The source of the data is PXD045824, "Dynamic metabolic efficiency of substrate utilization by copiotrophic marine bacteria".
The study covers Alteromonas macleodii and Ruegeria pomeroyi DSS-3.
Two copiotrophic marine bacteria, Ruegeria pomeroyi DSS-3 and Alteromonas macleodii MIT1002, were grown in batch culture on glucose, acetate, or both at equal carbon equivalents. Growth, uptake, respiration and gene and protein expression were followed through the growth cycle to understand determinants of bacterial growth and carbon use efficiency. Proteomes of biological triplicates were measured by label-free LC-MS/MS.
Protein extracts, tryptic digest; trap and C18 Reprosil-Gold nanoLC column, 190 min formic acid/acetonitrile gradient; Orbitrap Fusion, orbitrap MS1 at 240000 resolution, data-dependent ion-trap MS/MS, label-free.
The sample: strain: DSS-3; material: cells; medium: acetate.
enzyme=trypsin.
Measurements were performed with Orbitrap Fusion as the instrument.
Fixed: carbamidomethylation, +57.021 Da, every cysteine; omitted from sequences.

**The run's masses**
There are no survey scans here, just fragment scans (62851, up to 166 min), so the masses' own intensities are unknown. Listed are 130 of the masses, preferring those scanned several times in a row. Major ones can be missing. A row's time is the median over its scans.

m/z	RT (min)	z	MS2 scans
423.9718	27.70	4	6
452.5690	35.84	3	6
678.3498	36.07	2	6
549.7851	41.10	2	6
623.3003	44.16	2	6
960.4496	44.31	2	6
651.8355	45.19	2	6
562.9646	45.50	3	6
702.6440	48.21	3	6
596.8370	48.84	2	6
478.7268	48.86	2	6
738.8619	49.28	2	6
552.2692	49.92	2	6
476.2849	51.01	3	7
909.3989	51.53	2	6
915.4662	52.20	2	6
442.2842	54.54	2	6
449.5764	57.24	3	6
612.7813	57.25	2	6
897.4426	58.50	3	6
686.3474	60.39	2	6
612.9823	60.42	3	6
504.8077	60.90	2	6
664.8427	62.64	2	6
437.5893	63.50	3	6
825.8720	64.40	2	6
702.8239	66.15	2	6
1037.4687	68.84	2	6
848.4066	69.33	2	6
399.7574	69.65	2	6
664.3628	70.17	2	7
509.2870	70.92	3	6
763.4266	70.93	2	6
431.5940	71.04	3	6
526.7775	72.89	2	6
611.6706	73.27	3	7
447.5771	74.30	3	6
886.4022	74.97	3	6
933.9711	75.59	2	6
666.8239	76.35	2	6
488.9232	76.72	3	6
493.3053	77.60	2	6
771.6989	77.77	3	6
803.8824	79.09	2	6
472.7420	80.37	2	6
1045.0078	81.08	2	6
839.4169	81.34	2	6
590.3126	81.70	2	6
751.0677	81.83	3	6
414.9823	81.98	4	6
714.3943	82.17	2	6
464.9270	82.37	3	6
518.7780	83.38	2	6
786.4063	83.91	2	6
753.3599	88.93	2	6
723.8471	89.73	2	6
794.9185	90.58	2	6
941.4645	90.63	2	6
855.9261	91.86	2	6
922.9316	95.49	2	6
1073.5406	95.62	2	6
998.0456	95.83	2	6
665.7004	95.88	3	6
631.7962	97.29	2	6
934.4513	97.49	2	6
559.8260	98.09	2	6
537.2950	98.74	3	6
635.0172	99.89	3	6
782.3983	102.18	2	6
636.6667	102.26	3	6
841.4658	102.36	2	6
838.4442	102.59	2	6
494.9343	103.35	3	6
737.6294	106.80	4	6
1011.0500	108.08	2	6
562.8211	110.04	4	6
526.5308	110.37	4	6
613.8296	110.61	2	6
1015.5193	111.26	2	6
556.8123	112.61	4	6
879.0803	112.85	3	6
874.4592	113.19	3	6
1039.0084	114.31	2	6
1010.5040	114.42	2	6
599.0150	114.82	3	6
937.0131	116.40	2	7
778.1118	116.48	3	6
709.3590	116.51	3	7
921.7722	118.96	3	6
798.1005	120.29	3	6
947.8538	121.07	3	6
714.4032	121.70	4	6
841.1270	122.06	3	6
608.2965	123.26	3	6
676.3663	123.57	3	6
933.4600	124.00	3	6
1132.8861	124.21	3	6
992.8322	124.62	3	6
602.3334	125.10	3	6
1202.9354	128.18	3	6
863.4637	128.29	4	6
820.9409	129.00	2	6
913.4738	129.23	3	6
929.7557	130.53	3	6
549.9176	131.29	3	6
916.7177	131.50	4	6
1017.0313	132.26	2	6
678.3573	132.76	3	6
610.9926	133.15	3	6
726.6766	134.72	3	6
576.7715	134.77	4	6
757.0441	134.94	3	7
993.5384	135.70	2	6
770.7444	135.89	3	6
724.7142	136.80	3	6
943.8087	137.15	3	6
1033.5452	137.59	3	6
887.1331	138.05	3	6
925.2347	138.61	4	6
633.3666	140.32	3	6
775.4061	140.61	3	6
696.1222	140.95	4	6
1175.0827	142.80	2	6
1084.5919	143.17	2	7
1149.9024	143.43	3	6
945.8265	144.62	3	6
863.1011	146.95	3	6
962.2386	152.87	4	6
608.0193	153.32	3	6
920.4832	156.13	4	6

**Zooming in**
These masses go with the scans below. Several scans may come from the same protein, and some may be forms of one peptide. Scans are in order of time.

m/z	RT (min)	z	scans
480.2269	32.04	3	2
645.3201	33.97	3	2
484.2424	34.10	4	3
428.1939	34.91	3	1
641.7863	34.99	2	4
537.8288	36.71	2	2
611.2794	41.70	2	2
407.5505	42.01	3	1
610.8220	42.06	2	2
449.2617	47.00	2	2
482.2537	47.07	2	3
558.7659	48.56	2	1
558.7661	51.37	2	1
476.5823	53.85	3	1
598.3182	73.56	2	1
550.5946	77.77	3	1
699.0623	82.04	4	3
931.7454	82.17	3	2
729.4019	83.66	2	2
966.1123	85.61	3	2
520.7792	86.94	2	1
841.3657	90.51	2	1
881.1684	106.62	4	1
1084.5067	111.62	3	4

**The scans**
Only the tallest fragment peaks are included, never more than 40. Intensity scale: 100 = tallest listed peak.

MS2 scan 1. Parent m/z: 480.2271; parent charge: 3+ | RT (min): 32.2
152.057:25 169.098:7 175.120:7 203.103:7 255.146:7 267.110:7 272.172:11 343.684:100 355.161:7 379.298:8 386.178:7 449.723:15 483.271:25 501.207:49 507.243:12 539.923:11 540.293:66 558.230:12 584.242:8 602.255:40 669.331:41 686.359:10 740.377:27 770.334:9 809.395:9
Fragment assignments: 540.29 = y(5); 501.21 = b(5); 669.33 = y(6); 602.26 = b(6); 740.38 = y(7); 483.27 = y(4); 272.17 = y(2); 770.33 = b(8); 584.24 = b(6)-H2O; 386.18 = b(4); 255.15 = y(2)-NH3; 175.12 = y(1); 169.10 = PA internal; 355.16 = PAEG internal
Putative peptide: RGGDDTPAEGPNPR
Certainty: confident
Protein: Twin-arginine translocation pathway signal sequence domain protein (SPO1860, Q5LSA8)

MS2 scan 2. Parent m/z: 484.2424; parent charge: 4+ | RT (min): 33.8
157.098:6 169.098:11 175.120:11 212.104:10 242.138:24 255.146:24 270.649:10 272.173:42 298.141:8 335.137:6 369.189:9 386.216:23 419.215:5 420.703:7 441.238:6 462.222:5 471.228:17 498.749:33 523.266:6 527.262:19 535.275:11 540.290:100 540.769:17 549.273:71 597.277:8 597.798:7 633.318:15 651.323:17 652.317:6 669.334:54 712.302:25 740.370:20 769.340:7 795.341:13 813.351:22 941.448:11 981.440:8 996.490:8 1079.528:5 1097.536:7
Compared with scan 1, the neutral mass is about 495.28 Da heavier. Recurring here: scan 1's y(1), y(2), y(5), y(6) and y(7). Moved by the same mass: scan 1's b(5) to 996.49 (b(10) here), b(6) to 1097.54 (b(11) here).
Fragment assignments: 540.29 = y(5); 549.27 = b(11)^2; 669.33 = y(6); 272.17 = y(2); 498.75 = b(10)^2; 255.15 = y(2)-NH3; 242.14 = y(4)^2; 386.22 = y(3); 740.37 = y(7); 651.32 = y(6)-H2O; 633.32 = b(13)^2; 175.12 = y(1); 169.10 = PA internal; 212.10 = PN internal; 270.65 = y(5)^2; 369.19 = y(3)-NH3; 597.28 = PNRGGD internal; 996.49 = b(10); 298.14 = PAE internal; 1097.54 = b(11); 597.80 = b(12)^2; 157.10 = b(2); 441.24 = b(9)^2; 523.27 = y(5)-NH3; 419.22 = y(8)^2; 1079.53 = b(11)-H2O
Putative peptide: GVKPNRGGDDTPAEGPNPR
Certainty: confident
Protein: Twin-arginine translocation pathway signal sequence domain protein (SPO1860, Q5LSA8)

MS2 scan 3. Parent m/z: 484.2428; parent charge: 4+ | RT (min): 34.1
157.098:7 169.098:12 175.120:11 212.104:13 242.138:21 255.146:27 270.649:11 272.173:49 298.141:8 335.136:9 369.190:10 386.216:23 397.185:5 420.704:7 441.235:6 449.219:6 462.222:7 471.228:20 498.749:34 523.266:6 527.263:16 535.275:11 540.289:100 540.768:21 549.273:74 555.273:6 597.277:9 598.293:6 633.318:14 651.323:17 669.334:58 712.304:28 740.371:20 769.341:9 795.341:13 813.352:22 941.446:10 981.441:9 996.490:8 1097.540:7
The same precursor as scan 2 and at about the same time. Shared peaks include scan 2's y(1), y(2), y(3), y(4)^2, y(5), y(5)^2, y(6) and y(7).
Fragment assignments: 540.29 = y(5); 549.27 = b(11)^2; 669.33 = y(6); 272.17 = y(2); 498.75 = b(10)^2; 255.15 = y(2)-NH3; 386.22 = y(3); 242.14 = y(4)^2; 740.37 = y(7); 651.32 = y(6)-H2O; 633.32 = b(13)^2; 212.10 = PN internal; 169.10 = PA internal; 175.12 = y(1); 270.65 = y(5)^2; 369.19 = y(3)-NH3; 597.28 = PNRGGD internal; 298.14 = PAE internal; 996.49 = b(10); 1097.54 = b(11); 157.10 = b(2); 441.24 = b(9)^2; 523.27 = y(5)-NH3
Putative peptide: GVKPNRGGDDTPAEGPNPR
Certainty: confident
Protein: Twin-arginine translocation pathway signal sequence domain protein (SPO1860, Q5LSA8)

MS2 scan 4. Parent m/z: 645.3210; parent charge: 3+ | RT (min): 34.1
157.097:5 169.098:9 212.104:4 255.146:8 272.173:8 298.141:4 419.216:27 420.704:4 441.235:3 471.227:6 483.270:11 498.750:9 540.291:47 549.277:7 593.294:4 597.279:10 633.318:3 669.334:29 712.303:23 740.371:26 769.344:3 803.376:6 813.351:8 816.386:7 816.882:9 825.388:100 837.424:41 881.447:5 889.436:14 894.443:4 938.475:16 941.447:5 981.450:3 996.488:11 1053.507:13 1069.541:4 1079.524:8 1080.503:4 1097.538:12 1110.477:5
The same neutral mass as scan 2, at another charge and at about the same time. Recurring here: that scan's b(11), b(11)^2, b(13)^2, y(2), y(5), y(6), y(7) and y(8)^2.
Fragment assignments: 825.39 = y(16)^2; 540.29 = y(5); 837.42 = y(8); 669.33 = y(6); 419.22 = y(8)^2; 740.37 = y(7); 938.48 = y(9); 889.44 = y(17)^2; 1053.51 = y(10); 1097.54 = b(11); 996.49 = b(10); 483.27 = y(4); 597.28 = PNRGGD internal; 816.88 = y(16)-NH3^2; 498.75 = b(10)^2; 169.10 = PA internal; 255.15 = y(2)-NH3; 1079.52 = b(11)-H2O; 272.17 = y(2); 816.39 = y(16)-H2O^2; 549.28 = b(11)^2; 157.10 = b(2); 1069.54 = a(11); 298.14 = PAE internal; 593.29 = y(17)^3; 1080.50 = b(11)-NH3; 212.10 = PN internal; 633.32 = b(13)^2; 441.24 = b(9)^2
Putative peptide: GVKPNRGGDDTPAEGPNPR
Certainty: confident
Protein: Twin-arginine translocation pathway signal sequence domain protein (SPO1860, Q5LSA8)

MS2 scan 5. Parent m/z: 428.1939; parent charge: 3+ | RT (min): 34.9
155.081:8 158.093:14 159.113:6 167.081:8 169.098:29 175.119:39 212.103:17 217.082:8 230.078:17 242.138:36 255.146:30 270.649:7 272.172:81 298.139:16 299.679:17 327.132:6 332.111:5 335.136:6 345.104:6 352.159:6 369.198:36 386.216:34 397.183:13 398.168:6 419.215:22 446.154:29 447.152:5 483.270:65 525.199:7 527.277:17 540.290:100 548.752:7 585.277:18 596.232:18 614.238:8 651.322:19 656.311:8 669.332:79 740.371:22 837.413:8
Against scan 1, this peptide measures about 156.10 Da lighter. Shared peaks include scan 1's y(1), y(2), y(4), y(5), y(6) and y(7). Moved by the same mass: that scan's b(4) to 230.08 (b(3) here), b(5) to 345.10 (b(4) here), b(6) to 446.15 (b(5) here), b(8) to 614.24 (b(7) here).
Fragment assignments: 540.29 = y(5); 272.17 = y(2); 669.33 = y(6); 483.27 = y(4); 175.12 = y(1); 242.14 = y(4)^2; 386.22 = y(3); 255.15 = y(2)-NH3; 169.10 = PA internal; 446.15 = b(5); 740.37 = y(7); 419.22 = y(8)^2; 651.32 = y(6)-H2O; 596.23 = b(7)-H2O; 212.10 = PN internal; 230.08 = b(3); 298.14 = PAE internal; 158.09 = y(1)-NH3; 614.24 = b(7); 155.08 = GP internal; 217.08 = DT internal; 270.65 = y(5)^2; 525.20 = b(6)-H2O; 345.10 = b(4); 398.17 = EGPN internal; 332.11 = DDT internal
Putative peptide: GGDDTPAEGPNPR
Certainty: confident
Protein: Twin-arginine translocation pathway signal sequence domain protein (SPO1860, Q5LSA8)

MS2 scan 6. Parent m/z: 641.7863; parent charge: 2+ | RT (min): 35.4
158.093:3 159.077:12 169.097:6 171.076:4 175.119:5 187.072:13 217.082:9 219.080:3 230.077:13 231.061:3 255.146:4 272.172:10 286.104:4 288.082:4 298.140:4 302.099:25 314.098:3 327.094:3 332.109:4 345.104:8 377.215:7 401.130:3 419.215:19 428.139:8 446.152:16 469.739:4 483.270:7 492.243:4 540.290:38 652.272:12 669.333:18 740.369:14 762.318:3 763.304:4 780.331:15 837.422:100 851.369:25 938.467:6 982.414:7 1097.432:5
Same neutral mass as scan 5, at another charge and at about the same time. Shared peaks include scan 5's b(5), y(1), y(2), y(4), y(5), y(6), y(7) and y(8)^2.
Fragment assignments: 837.42 = y(8); 540.29 = y(5); 419.22 = y(8)^2; 669.33 = y(6); 446.15 = b(5); 740.37 = y(7); 230.08 = b(3); 187.07 = EG internal; 159.08 = EG-CO internal; 272.17 = y(2); 217.08 = DT internal; 428.14 = b(5)-H2O; 345.10 = b(4); 483.27 = y(4); 169.10 = PA internal; 938.47 = y(9); 175.12 = y(1); 332.11 = DDT internal; 298.14 = PAE internal; 288.08 = GDD internal; 255.15 = y(2)-NH3; 469.74 = y(9)^2; 231.06 = DD internal; 314.10 = DDT-H2O internal; 158.09 = y(1)-NH3; 327.09 = b(4)-H2O
Putative peptide: GGDDTPAEGPNPR
Certainty: confident
Protein: Twin-arginine translocation pathway signal sequence domain protein (SPO1860, Q5LSA8)

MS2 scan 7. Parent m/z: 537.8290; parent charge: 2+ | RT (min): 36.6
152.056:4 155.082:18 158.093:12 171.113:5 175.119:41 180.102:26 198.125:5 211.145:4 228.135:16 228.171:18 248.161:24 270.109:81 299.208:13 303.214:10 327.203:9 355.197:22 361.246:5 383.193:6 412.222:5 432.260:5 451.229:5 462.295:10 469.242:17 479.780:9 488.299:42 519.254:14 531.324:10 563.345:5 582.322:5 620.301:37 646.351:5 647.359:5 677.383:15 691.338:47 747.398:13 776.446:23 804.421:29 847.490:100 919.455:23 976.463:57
Fragment assignments: 847.49 = y(8); 488.30 = y(9)^2; 248.16 = y(2); 776.45 = y(7); 228.17 = b(2); 677.38 = y(6); 299.21 = b(3); 462.30 = y(4); 479.78 = y(9)-NH3^2; 361.25 = y(3); 563.35 = y(5); 211.15 = b(2)-NH3
Putative peptide: VKAVNTTITK
Certainty: confident
Protein: Large ribosomal subunit protein uL23 (rplW, Q5LLU8)

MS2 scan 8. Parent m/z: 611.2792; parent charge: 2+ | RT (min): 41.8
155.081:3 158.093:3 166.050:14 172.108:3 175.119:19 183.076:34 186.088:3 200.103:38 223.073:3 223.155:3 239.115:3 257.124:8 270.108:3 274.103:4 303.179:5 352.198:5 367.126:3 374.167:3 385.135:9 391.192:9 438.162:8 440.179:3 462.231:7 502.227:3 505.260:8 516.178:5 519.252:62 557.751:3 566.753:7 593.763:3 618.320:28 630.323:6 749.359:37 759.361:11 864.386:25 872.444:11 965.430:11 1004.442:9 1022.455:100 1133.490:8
Fragment assignments: 1022.46 = y(10); 519.25 = y(5); 200.10 = b(2); 749.36 = y(7); 183.08 = b(2)-NH3; 618.32 = y(6); 864.39 = y(8); 175.12 = y(1); 965.43 = y(9); 391.19 = y(3); 1004.44 = y(10)-H2O; 257.12 = b(3); 1133.49 = y(11)-NH3; 462.23 = y(4); 566.75 = y(11)-H2O^2; 274.10 = GTD internal; 502.23 = y(5)-NH3; 239.12 = b(3)-H2O; 374.17 = y(3)-NH3; 186.09 = QG internal; 158.09 = y(1)-NH3; 172.11 = a(2)
Putative peptide: AQGTDMVGASER
Certainty: confident
Protein: NADPH dependent quinone reductase (SPO1435, Q5LTH9)

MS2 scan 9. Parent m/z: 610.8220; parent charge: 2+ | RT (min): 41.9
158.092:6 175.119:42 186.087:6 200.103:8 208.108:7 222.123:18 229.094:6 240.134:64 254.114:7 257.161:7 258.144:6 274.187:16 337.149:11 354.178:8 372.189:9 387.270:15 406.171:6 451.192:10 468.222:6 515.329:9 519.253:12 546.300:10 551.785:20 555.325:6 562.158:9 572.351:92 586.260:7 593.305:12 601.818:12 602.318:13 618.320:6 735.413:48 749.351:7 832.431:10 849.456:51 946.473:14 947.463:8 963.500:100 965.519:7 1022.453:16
Fragment assignments: 963.50 = y(8); 572.35 = y(5); 240.13 = b(2)-H2O; 849.46 = y(7); 735.41 = y(6); 175.12 = y(1); 274.19 = y(2); 387.27 = y(3); 946.47 = y(8)-NH3; 602.32 = parent-H2O^2 M+1; 601.82 = parent-H2O^2; 546.30 = y(9)^2; 832.43 = y(7)-NH3; 372.19 = b(3); 515.33 = y(4); 354.18 = b(3)-H2O; 947.46 = b(8); 257.16 = y(2)-NH3; 158.09 = y(1)-NH3; 186.09 = GQ internal; 468.22 = b(4)-H2O; 229.09 = NN internal; 258.14 = b(2); 555.33 = y(5)-NH3
Putative peptide: EKNNYGQIVR
Certainty: confident
Protein: Twin-arginine translocation pathway signal sequence domain protein (SPO1860, Q5LSA8)

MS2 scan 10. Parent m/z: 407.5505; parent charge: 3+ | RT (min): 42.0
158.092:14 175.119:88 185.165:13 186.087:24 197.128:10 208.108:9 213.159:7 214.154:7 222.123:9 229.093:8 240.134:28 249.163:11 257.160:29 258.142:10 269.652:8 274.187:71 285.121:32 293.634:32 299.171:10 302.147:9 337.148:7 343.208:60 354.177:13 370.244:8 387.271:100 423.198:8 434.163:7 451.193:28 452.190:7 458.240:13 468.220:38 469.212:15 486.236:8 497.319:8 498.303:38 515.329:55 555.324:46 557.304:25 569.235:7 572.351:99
The same neutral mass as scan 9, at another charge and at about the same time. The peaks in common include scan 9's b(2), y(1), y(2), y(3), y(4) and y(5).
Fragment assignments: 387.27 = y(3); 572.35 = y(5); 175.12 = y(1); 274.19 = y(2); 515.33 = y(4); 555.32 = y(5)-NH3; 468.22 = b(4)-H2O; 498.30 = y(4)-NH3; 257.16 = y(2)-NH3; 240.13 = b(2)-H2O; 186.09 = GQ internal; 158.09 = y(1)-NH3; 354.18 = b(3)-H2O; 185.17 = IV-CO internal; 258.14 = b(2); 299.17 = GQI internal; 497.32 = y(4)-H2O; 229.09 = NN internal; 370.24 = y(3)-NH3; 213.16 = IV internal
Putative peptide: EKNNYGQIVR
Certainty: confident
Protein: Twin-arginine translocation pathway signal sequence domain protein (SPO1860, Q5LSA8)

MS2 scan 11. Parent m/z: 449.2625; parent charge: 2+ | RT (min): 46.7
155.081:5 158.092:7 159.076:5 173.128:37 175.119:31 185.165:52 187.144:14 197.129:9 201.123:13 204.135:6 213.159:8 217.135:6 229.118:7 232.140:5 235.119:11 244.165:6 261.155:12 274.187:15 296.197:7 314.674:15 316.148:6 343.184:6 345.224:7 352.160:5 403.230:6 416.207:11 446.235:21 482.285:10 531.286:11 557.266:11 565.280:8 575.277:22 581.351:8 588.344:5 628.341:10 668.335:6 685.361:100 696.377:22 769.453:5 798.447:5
Fragment assignments: 685.36 = y(6); 185.17 = a(2); 175.12 = y(1); 274.19 = y(2); 314.67 = y(5)^2; 201.12 = EV-CO internal; 531.29 = y(4); 628.34 = y(5); 213.16 = b(2); 229.12 = EV internal; 158.09 = y(1)-NH3; 668.34 = y(6)-NH3; 343.18 = y(6)^2; 403.23 = y(3); 155.08 = GP internal; 798.45 = y(7)
Putative peptide: VIGPQEVR
Certainty: confident
Protein: NADPH dependent quinone reductase (SPO1435, Q5LTH9)

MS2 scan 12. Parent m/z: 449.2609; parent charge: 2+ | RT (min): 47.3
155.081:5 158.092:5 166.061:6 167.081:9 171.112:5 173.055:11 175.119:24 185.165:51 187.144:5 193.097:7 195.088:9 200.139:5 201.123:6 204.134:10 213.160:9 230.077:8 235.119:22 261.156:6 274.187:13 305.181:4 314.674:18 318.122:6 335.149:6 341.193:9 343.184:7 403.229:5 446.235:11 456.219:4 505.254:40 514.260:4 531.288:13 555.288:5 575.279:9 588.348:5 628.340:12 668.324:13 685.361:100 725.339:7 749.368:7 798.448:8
The same precursor as scan 11. The peaks in common include that scan's y(2), y(3), y(4), y(5), y(5)^2, y(6), y(6)^2 and y(7).
Fragment assignments: 685.36 = y(6); 185.17 = a(2); 175.12 = y(1); 314.67 = y(5)^2; 274.19 = y(2); 531.29 = y(4); 628.34 = y(5); 213.16 = b(2); 798.45 = y(7); 343.18 = y(6)^2; 171.11 = IG internal; 403.23 = y(3); 155.08 = GP internal; 158.09 = y(1)-NH3; 514.26 = y(4)-NH3
Putative peptide: VIGPQEVR
Certainty: confident
Protein: NADPH dependent quinone reductase (SPO1435, Q5LTH9)
Probably mixed in: SKPHVNIGTIGHVDHGK (4+, m/z 449.74): 204.13 = y(2); 341.19 = y(3); 456.22 = y(4); 555.29 = y(5); 749.37 = y(7)

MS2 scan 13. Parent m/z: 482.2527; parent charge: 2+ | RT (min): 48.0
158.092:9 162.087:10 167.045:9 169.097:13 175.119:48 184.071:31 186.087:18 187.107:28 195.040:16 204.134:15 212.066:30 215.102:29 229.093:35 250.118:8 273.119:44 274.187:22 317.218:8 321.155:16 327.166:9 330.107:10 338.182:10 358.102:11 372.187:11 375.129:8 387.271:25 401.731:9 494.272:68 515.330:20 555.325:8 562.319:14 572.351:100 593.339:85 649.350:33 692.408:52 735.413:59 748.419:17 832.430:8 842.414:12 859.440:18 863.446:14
Relative to scan 9, the neutral mass is about 257.14 Da lighter. The peaks in common include scan 9's y(1), y(2), y(3), y(4), y(5) and y(6).
Fragment assignments: 572.35 = y(5); 735.41 = y(6); 175.12 = y(1); 229.09 = b(2); 212.07 = b(2)-NH3; 387.27 = y(3); 274.19 = y(2); 515.33 = y(4); 158.09 = y(1)-NH3; 375.13 = b(3)-NH3; 555.33 = y(5)-NH3; 832.43 = y(7)-NH3
Putative peptide: NNYGQIVR
Certainty: confident
Protein: Twin-arginine translocation pathway signal sequence domain protein (SPO1860, Q5LSA8)
Probably mixed in: VDVSGTSIGK (2+, m/z 481.76): 204.13 = y(2); 215.10 = b(2); 317.22 = y(3); 562.32 = y(6); 649.35 = y(7); 748.42 = y(8); 863.45 = y(9)

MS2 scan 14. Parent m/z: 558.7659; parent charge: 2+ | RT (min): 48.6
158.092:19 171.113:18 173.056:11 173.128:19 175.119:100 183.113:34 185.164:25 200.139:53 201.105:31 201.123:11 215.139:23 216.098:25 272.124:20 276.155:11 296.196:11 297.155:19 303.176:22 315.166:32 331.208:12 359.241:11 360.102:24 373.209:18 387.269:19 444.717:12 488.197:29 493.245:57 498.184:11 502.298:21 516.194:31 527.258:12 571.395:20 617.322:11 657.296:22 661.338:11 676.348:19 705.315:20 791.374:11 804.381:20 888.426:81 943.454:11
Fragment assignments: 888.43 = y(8); 493.25 = y(9)^2; 201.11 = a(2); 676.35 = y(6); 444.72 = y(8)^2; 791.37 = y(7); 276.16 = y(2)
Putative peptide: MPPDGTLEEK
Certainty: confident
Protein: gamma-glutamyl-gamma-aminobutyrate hydrolase (SPO2837, Q5LPL1)

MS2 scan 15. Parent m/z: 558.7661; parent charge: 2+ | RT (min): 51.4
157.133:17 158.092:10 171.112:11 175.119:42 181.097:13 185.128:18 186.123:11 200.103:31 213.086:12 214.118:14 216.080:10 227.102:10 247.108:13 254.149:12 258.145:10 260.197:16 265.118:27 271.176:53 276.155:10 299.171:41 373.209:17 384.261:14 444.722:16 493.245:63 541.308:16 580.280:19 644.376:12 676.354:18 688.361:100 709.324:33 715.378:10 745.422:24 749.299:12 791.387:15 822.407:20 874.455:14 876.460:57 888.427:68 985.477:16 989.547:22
Same precursor as scan 14, but 3 min later. The peaks in common include that scan's y(2), y(6), y(7), y(8), y(8)^2 and y(9)^2.
Fragment assignments: 888.43 = y(8); 493.25 = y(9)^2; 676.35 = y(6); 444.72 = y(8)^2; 985.48 = y(9); 791.39 = y(7); 276.16 = y(2); 258.15 = y(2)-H2O
Putative peptide: MPPDGTLEEK
Certainty: confident
Protein: gamma-glutamyl-gamma-aminobutyrate hydrolase (SPO2837, Q5LPL1)

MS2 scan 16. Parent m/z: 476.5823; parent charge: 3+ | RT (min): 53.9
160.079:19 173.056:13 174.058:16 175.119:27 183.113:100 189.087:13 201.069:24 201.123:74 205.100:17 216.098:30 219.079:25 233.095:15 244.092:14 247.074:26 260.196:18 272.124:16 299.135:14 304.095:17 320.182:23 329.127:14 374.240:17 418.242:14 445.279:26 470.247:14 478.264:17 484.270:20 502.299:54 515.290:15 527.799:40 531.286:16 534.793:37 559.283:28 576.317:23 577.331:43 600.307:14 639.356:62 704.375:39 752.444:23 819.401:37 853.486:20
Fragment assignments: 201.12 = a(2); 639.36 = y(6); 502.30 = y(5); 534.79 = y(10)^2; 445.28 = y(4); 320.18 = y(6)^2; 752.44 = y(7); 853.49 = y(8); 484.27 = y(9)^2; 260.20 = y(2); 600.31 = y(11)^2; 418.24 = y(8)-H2O^2
Putative peptide: EVMTNTLHGQGIK
Certainty: confident
Protein: gamma-glutamyl-gamma-aminobutyrate hydrolase (SPO2837, Q5LPL1)
Probably mixed in: MDGAMANLK (2+, m/z 475.72): 247.07 = b(2); 304.10 = b(3); 374.24 = y(3); 576.32 = y(5); 704.38 = y(7); 819.40 = y(8)

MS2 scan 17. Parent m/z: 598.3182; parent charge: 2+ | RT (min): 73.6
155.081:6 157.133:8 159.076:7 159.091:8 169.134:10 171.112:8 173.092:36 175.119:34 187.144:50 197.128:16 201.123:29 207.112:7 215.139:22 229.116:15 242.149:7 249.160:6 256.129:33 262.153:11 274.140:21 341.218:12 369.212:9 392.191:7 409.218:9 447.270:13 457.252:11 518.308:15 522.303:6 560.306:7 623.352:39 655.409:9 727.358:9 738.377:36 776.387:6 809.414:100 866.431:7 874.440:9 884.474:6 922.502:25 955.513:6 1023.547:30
Fragment assignments: 809.41 = y(7); 187.14 = TI-CO internal; 623.35 = y(5); 173.09 = b(2); 738.38 = y(6); 175.12 = y(1); 256.13 = b(3)-H2O; 1023.55 = y(9); 922.50 = y(8); 215.14 = TI internal; 274.14 = b(3); 197.13 = TI-H2O internal; 409.22 = y(3); 369.21 = b(4)-H2O; 392.19 = y(3)-NH3; 522.30 = y(4); 155.08 = b(2)-H2O
Putative peptide: TATIADTIYAR
Certainty: confident
Protein: Transcriptional regulator, GntR family (SPO3340, Q5LN72)

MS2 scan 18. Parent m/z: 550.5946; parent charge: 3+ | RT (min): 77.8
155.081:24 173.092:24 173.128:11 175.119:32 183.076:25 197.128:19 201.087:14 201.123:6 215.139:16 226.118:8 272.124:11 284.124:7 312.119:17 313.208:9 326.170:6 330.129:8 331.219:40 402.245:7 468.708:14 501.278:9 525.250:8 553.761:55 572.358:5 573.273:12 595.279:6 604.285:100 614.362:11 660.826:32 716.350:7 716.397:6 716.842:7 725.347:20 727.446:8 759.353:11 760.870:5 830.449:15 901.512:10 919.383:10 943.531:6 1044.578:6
Fragment assignments: 604.29 = y(10)^2; 553.76 = y(9)^2; 331.22 = y(2); 660.83 = y(11)^2; 175.12 = y(1); 183.08 = b(2)-H2O; 173.09 = a(2); 725.35 = y(12)^2; 197.13 = IT-H2O internal; 312.12 = b(3)-H2O; 215.14 = IT internal; 201.09 = b(2); 468.71 = y(7)^2; 573.27 = y(5)-NH3; 759.35 = y(6)-NH3; 919.38 = y(7)-NH3; 313.21 = y(2)-H2O; 525.25 = y(8)^2; 330.13 = b(3); 595.28 = y(10)-H2O^2; 760.87 = y(13)^2
Putative peptide: EAEITGLCWSGDRR
Certainty: confident
Protein: Twin-arginine translocation pathway signal sequence domain protein (SPO1860, Q5LSA8)
Probably mixed in: GVDVLIATPGR (2+, m/z 549.32): 272.12 = b(3); 501.28 = y(5); 614.36 = y(6); 727.45 = y(7)

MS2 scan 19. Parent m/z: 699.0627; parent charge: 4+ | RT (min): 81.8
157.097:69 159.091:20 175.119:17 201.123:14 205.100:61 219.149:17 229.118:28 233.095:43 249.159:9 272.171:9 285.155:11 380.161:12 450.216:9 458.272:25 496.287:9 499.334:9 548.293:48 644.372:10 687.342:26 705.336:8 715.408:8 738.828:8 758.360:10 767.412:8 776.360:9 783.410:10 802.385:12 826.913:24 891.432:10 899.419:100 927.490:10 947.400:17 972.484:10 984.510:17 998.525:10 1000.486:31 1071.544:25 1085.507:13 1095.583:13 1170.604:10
Fragment assignments: 899.42 = y(9); 157.10 = VG internal; 205.10 = a(2); 233.10 = b(2); 687.34 = y(7); 458.27 = y(4); 159.09 = Imm-W; 175.12 = y(1); 947.40 = y(18)^2; 1085.51 = y(10); 380.16 = b(3); 285.16 = GVQ internal; 272.17 = y(2); 450.22 = y(9)^2
Putative peptide: TMFVGVQHPGEEGDSHWPDGGDSVPR
Certainty: fairly confident
Protein: Twin-arginine translocation pathway signal sequence domain protein (SPO1860, Q5LSA8)

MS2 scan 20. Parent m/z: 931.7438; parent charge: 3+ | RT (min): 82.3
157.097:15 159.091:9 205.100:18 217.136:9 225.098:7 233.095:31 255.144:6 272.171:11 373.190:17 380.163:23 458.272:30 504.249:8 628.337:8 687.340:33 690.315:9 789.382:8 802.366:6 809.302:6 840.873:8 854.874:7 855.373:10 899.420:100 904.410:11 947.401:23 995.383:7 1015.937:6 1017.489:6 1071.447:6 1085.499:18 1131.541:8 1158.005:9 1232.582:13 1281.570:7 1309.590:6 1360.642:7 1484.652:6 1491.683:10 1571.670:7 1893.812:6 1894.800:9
Same neutral mass as scan 19, at another charge. Shared peaks include scan 19's b(2), b(3), y(2), y(4), y(7), y(9), y(10) and y(18)^2.
Fragment assignments: 899.42 = y(9); 687.34 = y(7); 233.10 = b(2); 458.27 = y(4); 380.16 = b(3); 947.40 = y(18)^2; 205.10 = a(2); 1085.50 = y(10); 157.10 = VG internal; 272.17 = y(2); 855.37 = b(16)^2 M+1; 1894.80 = b(17); 159.09 = Imm-W; 1158.01 = y(22)^2; 854.87 = b(16)^2; 1571.67 = b(15); 225.10 = SH internal; 255.14 = y(2)-NH3; 802.37 = y(8); 1893.81 = y(18); 1071.45 = y(20)-NH3^2; 1015.94 = y(19)^2; 1309.59 = y(12); 1484.65 = b(14)
Putative peptide: TMFVGVQHPGEEGDSHWPDGGDSVPR
Certainty: confident
Protein: Twin-arginine translocation pathway signal sequence domain protein (SPO1860, Q5LSA8)

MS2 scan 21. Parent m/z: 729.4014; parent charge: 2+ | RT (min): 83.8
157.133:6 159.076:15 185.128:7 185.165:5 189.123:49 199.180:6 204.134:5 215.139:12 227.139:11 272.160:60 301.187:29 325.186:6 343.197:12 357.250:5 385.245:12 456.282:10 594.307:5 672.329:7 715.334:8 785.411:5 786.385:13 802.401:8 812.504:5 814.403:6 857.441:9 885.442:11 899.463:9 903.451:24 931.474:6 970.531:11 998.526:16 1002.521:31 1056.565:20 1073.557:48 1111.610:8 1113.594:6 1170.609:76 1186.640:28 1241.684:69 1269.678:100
Fragment assignments: 1269.68 = b(13); 1170.61 = b(12); 1241.68 = a(13); 272.16 = b(3); 189.12 = y(2); 1073.56 = y(11); 1002.52 = y(10); 1186.64 = y(12); 903.45 = y(9); 1056.57 = b(10); 159.08 = b(2); 385.25 = b(4); 885.44 = y(9)-H2O; 456.28 = b(5); 802.40 = y(8); 185.13 = AI internal; 157.13 = AI-CO internal; 1113.59 = b(11); 812.50 = b(8); 357.25 = a(4)
Putative peptide: SAIIAVTREDGGVIG
Certainty: confident
Protein: Twin-arginine translocation pathway signal sequence domain protein (SPO1860, Q5LSA8)

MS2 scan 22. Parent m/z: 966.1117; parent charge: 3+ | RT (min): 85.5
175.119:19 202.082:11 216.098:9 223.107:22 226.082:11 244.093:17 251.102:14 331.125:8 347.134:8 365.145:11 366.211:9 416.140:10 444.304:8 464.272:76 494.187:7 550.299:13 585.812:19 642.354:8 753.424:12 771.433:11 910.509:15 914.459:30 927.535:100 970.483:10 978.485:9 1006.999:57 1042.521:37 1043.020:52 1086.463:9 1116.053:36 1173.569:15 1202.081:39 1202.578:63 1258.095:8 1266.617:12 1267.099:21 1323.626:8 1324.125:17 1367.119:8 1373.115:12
Fragment assignments: 927.54 = y(8); 464.27 = y(8)^2; 1202.58 = y(23)^2 M+1; 1007.00 = y(19)^2; 1043.02 = y(20)^2 M+1; 1202.08 = y(23)^2; 1042.52 = y(20)^2; 1116.05 = y(21)^2; 914.46 = y(17)^2; 223.11 = a(2); 175.12 = y(1); 585.81 = y(11)^2; 1324.13 = y(25)^2 M+1; 244.09 = NE internal; 1173.57 = y(22)^2; 910.51 = y(8)-NH3; 251.10 = b(2); 550.30 = y(10)^2; 1266.62 = y(24)^2; 365.15 = b(3); 202.08 = SN internal; 226.08 = NE-H2O internal; 416.14 = NEGD internal; 978.49 = y(18)^2; 216.10 = NE-CO internal; 366.21 = y(6)^2; 1323.63 = y(25)^2; 347.13 = b(3)-H2O; 331.13 = SNE internal; 1367.12 = y(26)^2; 444.30 = y(3); 642.35 = y(12)^2; 1258.10 = y(24)-NH3^2; 494.19 = b(4)
Putative peptide: YSNEGDFAGQGNNQMLAGDPVTGEIRR
Certainty: confident
Protein: Twin-arginine translocation pathway signal sequence domain protein (SPO1860, Q5LSA8)

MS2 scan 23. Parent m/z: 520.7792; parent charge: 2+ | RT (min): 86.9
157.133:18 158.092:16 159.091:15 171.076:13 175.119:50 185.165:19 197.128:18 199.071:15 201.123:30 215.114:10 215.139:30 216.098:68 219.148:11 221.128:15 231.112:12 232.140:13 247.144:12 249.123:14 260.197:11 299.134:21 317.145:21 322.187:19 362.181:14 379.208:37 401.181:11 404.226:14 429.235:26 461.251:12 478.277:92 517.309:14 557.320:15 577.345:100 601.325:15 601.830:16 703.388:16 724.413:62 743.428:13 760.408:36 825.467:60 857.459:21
Fragment assignments: 577.35 = y(5); 478.28 = y(4); 216.10 = b(2); 724.41 = y(6); 825.47 = y(7); 175.12 = y(1); 379.21 = y(3); 317.15 = b(3); 299.13 = b(3)-H2O; 158.09 = y(1)-NH3; 199.07 = b(2)-NH3; 221.13 = TF-CO internal; 404.23 = y(7)-H2O^2; 249.12 = TF internal; 362.18 = y(3)-NH3; 232.14 = y(2); 231.11 = TF-H2O internal; 461.25 = y(4)-NH3; 247.14 = FV internal; 219.15 = FV-CO internal; 215.11 = y(2)-NH3
Putative peptide: TNTFVVFGR
Certainty: confident
Protein: Transcriptional regulator, AsnC family (SPO0233, Q5LX25)

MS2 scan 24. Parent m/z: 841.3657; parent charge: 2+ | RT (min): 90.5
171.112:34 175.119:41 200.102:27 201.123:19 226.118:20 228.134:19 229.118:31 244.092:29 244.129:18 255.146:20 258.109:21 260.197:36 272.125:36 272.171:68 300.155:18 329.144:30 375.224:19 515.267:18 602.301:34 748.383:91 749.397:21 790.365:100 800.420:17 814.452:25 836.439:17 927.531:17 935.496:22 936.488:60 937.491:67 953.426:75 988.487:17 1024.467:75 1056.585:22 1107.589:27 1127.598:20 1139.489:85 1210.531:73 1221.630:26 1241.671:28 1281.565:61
Fragment assignments: 790.37 = y(7); 1139.49 = y(10); 1024.47 = y(9); 953.43 = y(8); 1210.53 = y(11); 272.17 = y(2); 1281.57 = y(12); 175.12 = y(1); 272.13 = b(3); 602.30 = y(5); 229.12 = VE internal; 329.14 = AADA internal; 258.11 = AAD internal; 255.15 = y(2)-NH3; 201.12 = VE-CO internal; 300.16 = VEA internal; 515.27 = y(4); 244.13 = a(3)
Putative peptide: GDVEAADAYGMSGWPR
Certainty: confident
Protein: His/Glu/Gln/Arg/opine family ABC transporter, permease protein (SPO1304, Q5LTV8)

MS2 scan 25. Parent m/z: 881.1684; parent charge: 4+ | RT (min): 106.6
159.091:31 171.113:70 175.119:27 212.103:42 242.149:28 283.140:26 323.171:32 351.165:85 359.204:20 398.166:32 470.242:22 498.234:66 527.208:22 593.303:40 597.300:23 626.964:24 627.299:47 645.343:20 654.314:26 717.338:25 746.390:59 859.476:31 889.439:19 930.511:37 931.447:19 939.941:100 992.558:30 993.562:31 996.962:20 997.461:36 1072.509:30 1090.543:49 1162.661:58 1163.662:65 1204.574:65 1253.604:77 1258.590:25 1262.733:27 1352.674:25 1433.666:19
Fragment assignments: 939.94 = y(16)^2; 1253.60 = y(10); 171.11 = b(2); 498.23 = DRPE internal; 746.39 = y(6); 1090.54 = y(9); 627.30 = y(16)^3 M+1; 212.10 = NP internal; 930.51 = y(8); 997.46 = y(17)^2 M+1; 398.17 = PNAD internal; 323.17 = y(5)^2; 859.48 = y(7); 159.09 = Imm-W; 1072.51 = b(10); 242.15 = b(3); 175.12 = y(1); 283.14 = ANP internal; 1352.67 = y(11); 1258.59 = b(11); 626.96 = y(16)^3; 527.21 = PNADE internal; 996.96 = y(17)^2; 645.34 = y(5)
Putative peptide: LGATTMDRPEWVTANPNADEVYCALTNNKNR
Certainty: fairly confident
Protein: Twin-arginine translocation pathway signal sequence domain protein (SPO1860, Q5LSA8)

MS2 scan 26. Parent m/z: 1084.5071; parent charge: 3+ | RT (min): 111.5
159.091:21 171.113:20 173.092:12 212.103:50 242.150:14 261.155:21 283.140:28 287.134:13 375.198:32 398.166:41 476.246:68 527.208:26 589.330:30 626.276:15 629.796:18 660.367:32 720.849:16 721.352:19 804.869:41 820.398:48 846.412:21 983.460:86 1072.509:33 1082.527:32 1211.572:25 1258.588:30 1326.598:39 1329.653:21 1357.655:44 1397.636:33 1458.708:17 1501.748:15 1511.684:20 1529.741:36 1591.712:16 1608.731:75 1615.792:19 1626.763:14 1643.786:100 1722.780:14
Compared with scan 25, the neutral mass is about 270.15 Da lighter. Shared peaks include that scan's b(2), b(3), b(10) and b(11). Shifted by that mass: that scan's y(5) to 375.20 (y(3) here), y(6) to 476.25 (y(4) here), y(7) to 589.33 (y(5) here), y(8) to 660.37 (y(6) here), y(9) to 820.40 (y(7) here).
Fragment assignments: 1643.79 = b(15); 983.46 = y(8); 1608.73 = y(14); 476.25 = y(4); 212.10 = NP internal; 820.40 = y(7); 1357.66 = b(12); 804.87 = y(14)^2; 398.17 = PNAD internal; 1326.60 = y(11); 1529.74 = b(14); 1072.51 = b(10); 1397.64 = y(12); 660.37 = y(6); 1082.53 = y(9); 375.20 = y(3); 589.33 = y(5); 1258.59 = b(11); 283.14 = ANP internal; 527.21 = PNADE internal; 1211.57 = y(10); 159.09 = Imm-W; 261.16 = y(2); 846.41 = b(8); 1329.65 = a(12); 1511.68 = y(13); 171.11 = b(2); 1615.79 = a(15); 721.35 = b(13)-H2O^2 M+1; 629.80 = b(11)^2; 1458.71 = b(13); 720.85 = b(13)-H2O^2; 1591.71 = y(14)-NH3; 626.28 = PNADEV internal; 1501.75 = a(14); 1626.76 = b(15)-NH3; 242.15 = b(3); 1722.78 = y(15); 287.13 = TAN internal; 173.09 = AT internal
Putative peptide: LGATTMDRPEWVTANPNADEVYCALTNNK
Certainty: confident
Protein: Twin-arginine translocation pathway signal sequence domain protein (SPO1860, Q5LSA8)

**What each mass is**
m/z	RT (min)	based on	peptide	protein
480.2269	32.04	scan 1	RGGDDTPAEGPNPR	Twin-arginine translocation pathway signal sequence domain protein (Q5LSA8)
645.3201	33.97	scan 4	GVKPNRGGDDTPAEGPNPR	Twin-arginine translocation pathway signal sequence domain protein (Q5LSA8)
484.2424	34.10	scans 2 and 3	GVKPNRGGDDTPAEGPNPR	Twin-arginine translocation pathway signal sequence domain protein (Q5LSA8)
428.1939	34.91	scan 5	GGDDTPAEGPNPR	Twin-arginine translocation pathway signal sequence domain protein (Q5LSA8)
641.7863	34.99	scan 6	GGDDTPAEGPNPR	Twin-arginine translocation pathway signal sequence domain protein (Q5LSA8)
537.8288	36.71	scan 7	VKAVNTTITK	rplW
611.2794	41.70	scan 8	AQGTDMVGASER	NADPH dependent quinone reductase (Q5LTH9)
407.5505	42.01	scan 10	EKNNYGQIVR	Twin-arginine translocation pathway signal sequence domain protein (Q5LSA8)
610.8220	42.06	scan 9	EKNNYGQIVR	Twin-arginine translocation pathway signal sequence domain protein (Q5LSA8)
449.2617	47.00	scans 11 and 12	VIGPQEVR	NADPH dependent quinone reductase (Q5LTH9)
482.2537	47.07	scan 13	NNYGQIVR	Twin-arginine translocation pathway signal sequence domain protein (Q5LSA8)
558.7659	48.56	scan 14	MPPDGTLEEK	gamma-glutamyl-gamma-aminobutyrate hydrolase (Q5LPL1)
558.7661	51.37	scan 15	MPPDGTLEEK	gamma-glutamyl-gamma-aminobutyrate hydrolase (Q5LPL1)
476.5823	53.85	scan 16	EVMTNTLHGQGIK	gamma-glutamyl-gamma-aminobutyrate hydrolase (Q5LPL1)
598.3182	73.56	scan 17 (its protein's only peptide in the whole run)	TATIADTIYAR	Transcriptional regulator, GntR family (Q5LN72) (rests on one peptide)
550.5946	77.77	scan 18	EAEITGLCWSGDRR	Twin-arginine translocation pathway signal sequence domain protein (Q5LSA8)
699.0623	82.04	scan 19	TMFVGVQHPGEEGDSHWPDGGDSVPR	Twin-arginine translocation pathway signal sequence domain protein (Q5LSA8)
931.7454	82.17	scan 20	TMFVGVQHPGEEGDSHWPDGGDSVPR	Twin-arginine translocation pathway signal sequence domain protein (Q5LSA8)
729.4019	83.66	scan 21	SAIIAVTREDGGVIG	Twin-arginine translocation pathway signal sequence domain protein (Q5LSA8)
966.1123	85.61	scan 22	YSNEGDFAGQGNNQMLAGDPVTGEIRR	Twin-arginine translocation pathway signal sequence domain protein (Q5LSA8)
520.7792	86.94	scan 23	TNTFVVFGR	Transcriptional regulator, AsnC family (Q5LX25)
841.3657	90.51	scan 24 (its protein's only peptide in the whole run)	GDVEAADAYGMSGWPR	His/Glu/Gln/Arg/opine family ABC transporter, permease protein (Q5LTV8) (rests on one peptide)
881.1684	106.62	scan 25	LGATTMDRPEWVTANPNADEVYCALTNNKNR	Twin-arginine translocation pathway signal sequence domain protein (Q5LSA8)
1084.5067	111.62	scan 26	LGATTMDRPEWVTANPNADEVYCALTNNK	Twin-arginine translocation pathway signal sequence domain protein (Q5LSA8)

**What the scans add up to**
- Scans 1, 2, 3, 4, 5, 6, 9, 10, 13, 18, 19, 20, 21, 22, 25 and 26: 11 peptides of Twin-arginine translocation pathway signal sequence domain protein (SPO1860, Q5LSA8). These scans cover residues 416-475, 540-566 and 573-627 of its 627 residues.
- Scans 8, 11 and 12: 2 peptides of NADPH dependent quinone reductase (SPO1435, Q5LTH9). These scans cover residues 104-115 and 281-288 of its 301 residues.
- Scans 14, 15 and 16: 2 peptides of gamma-glutamyl-gamma-aminobutyrate hydrolase (SPO2837, Q5LPL1). These scans cover residues 142-151 and 174-186 of its 259 residues.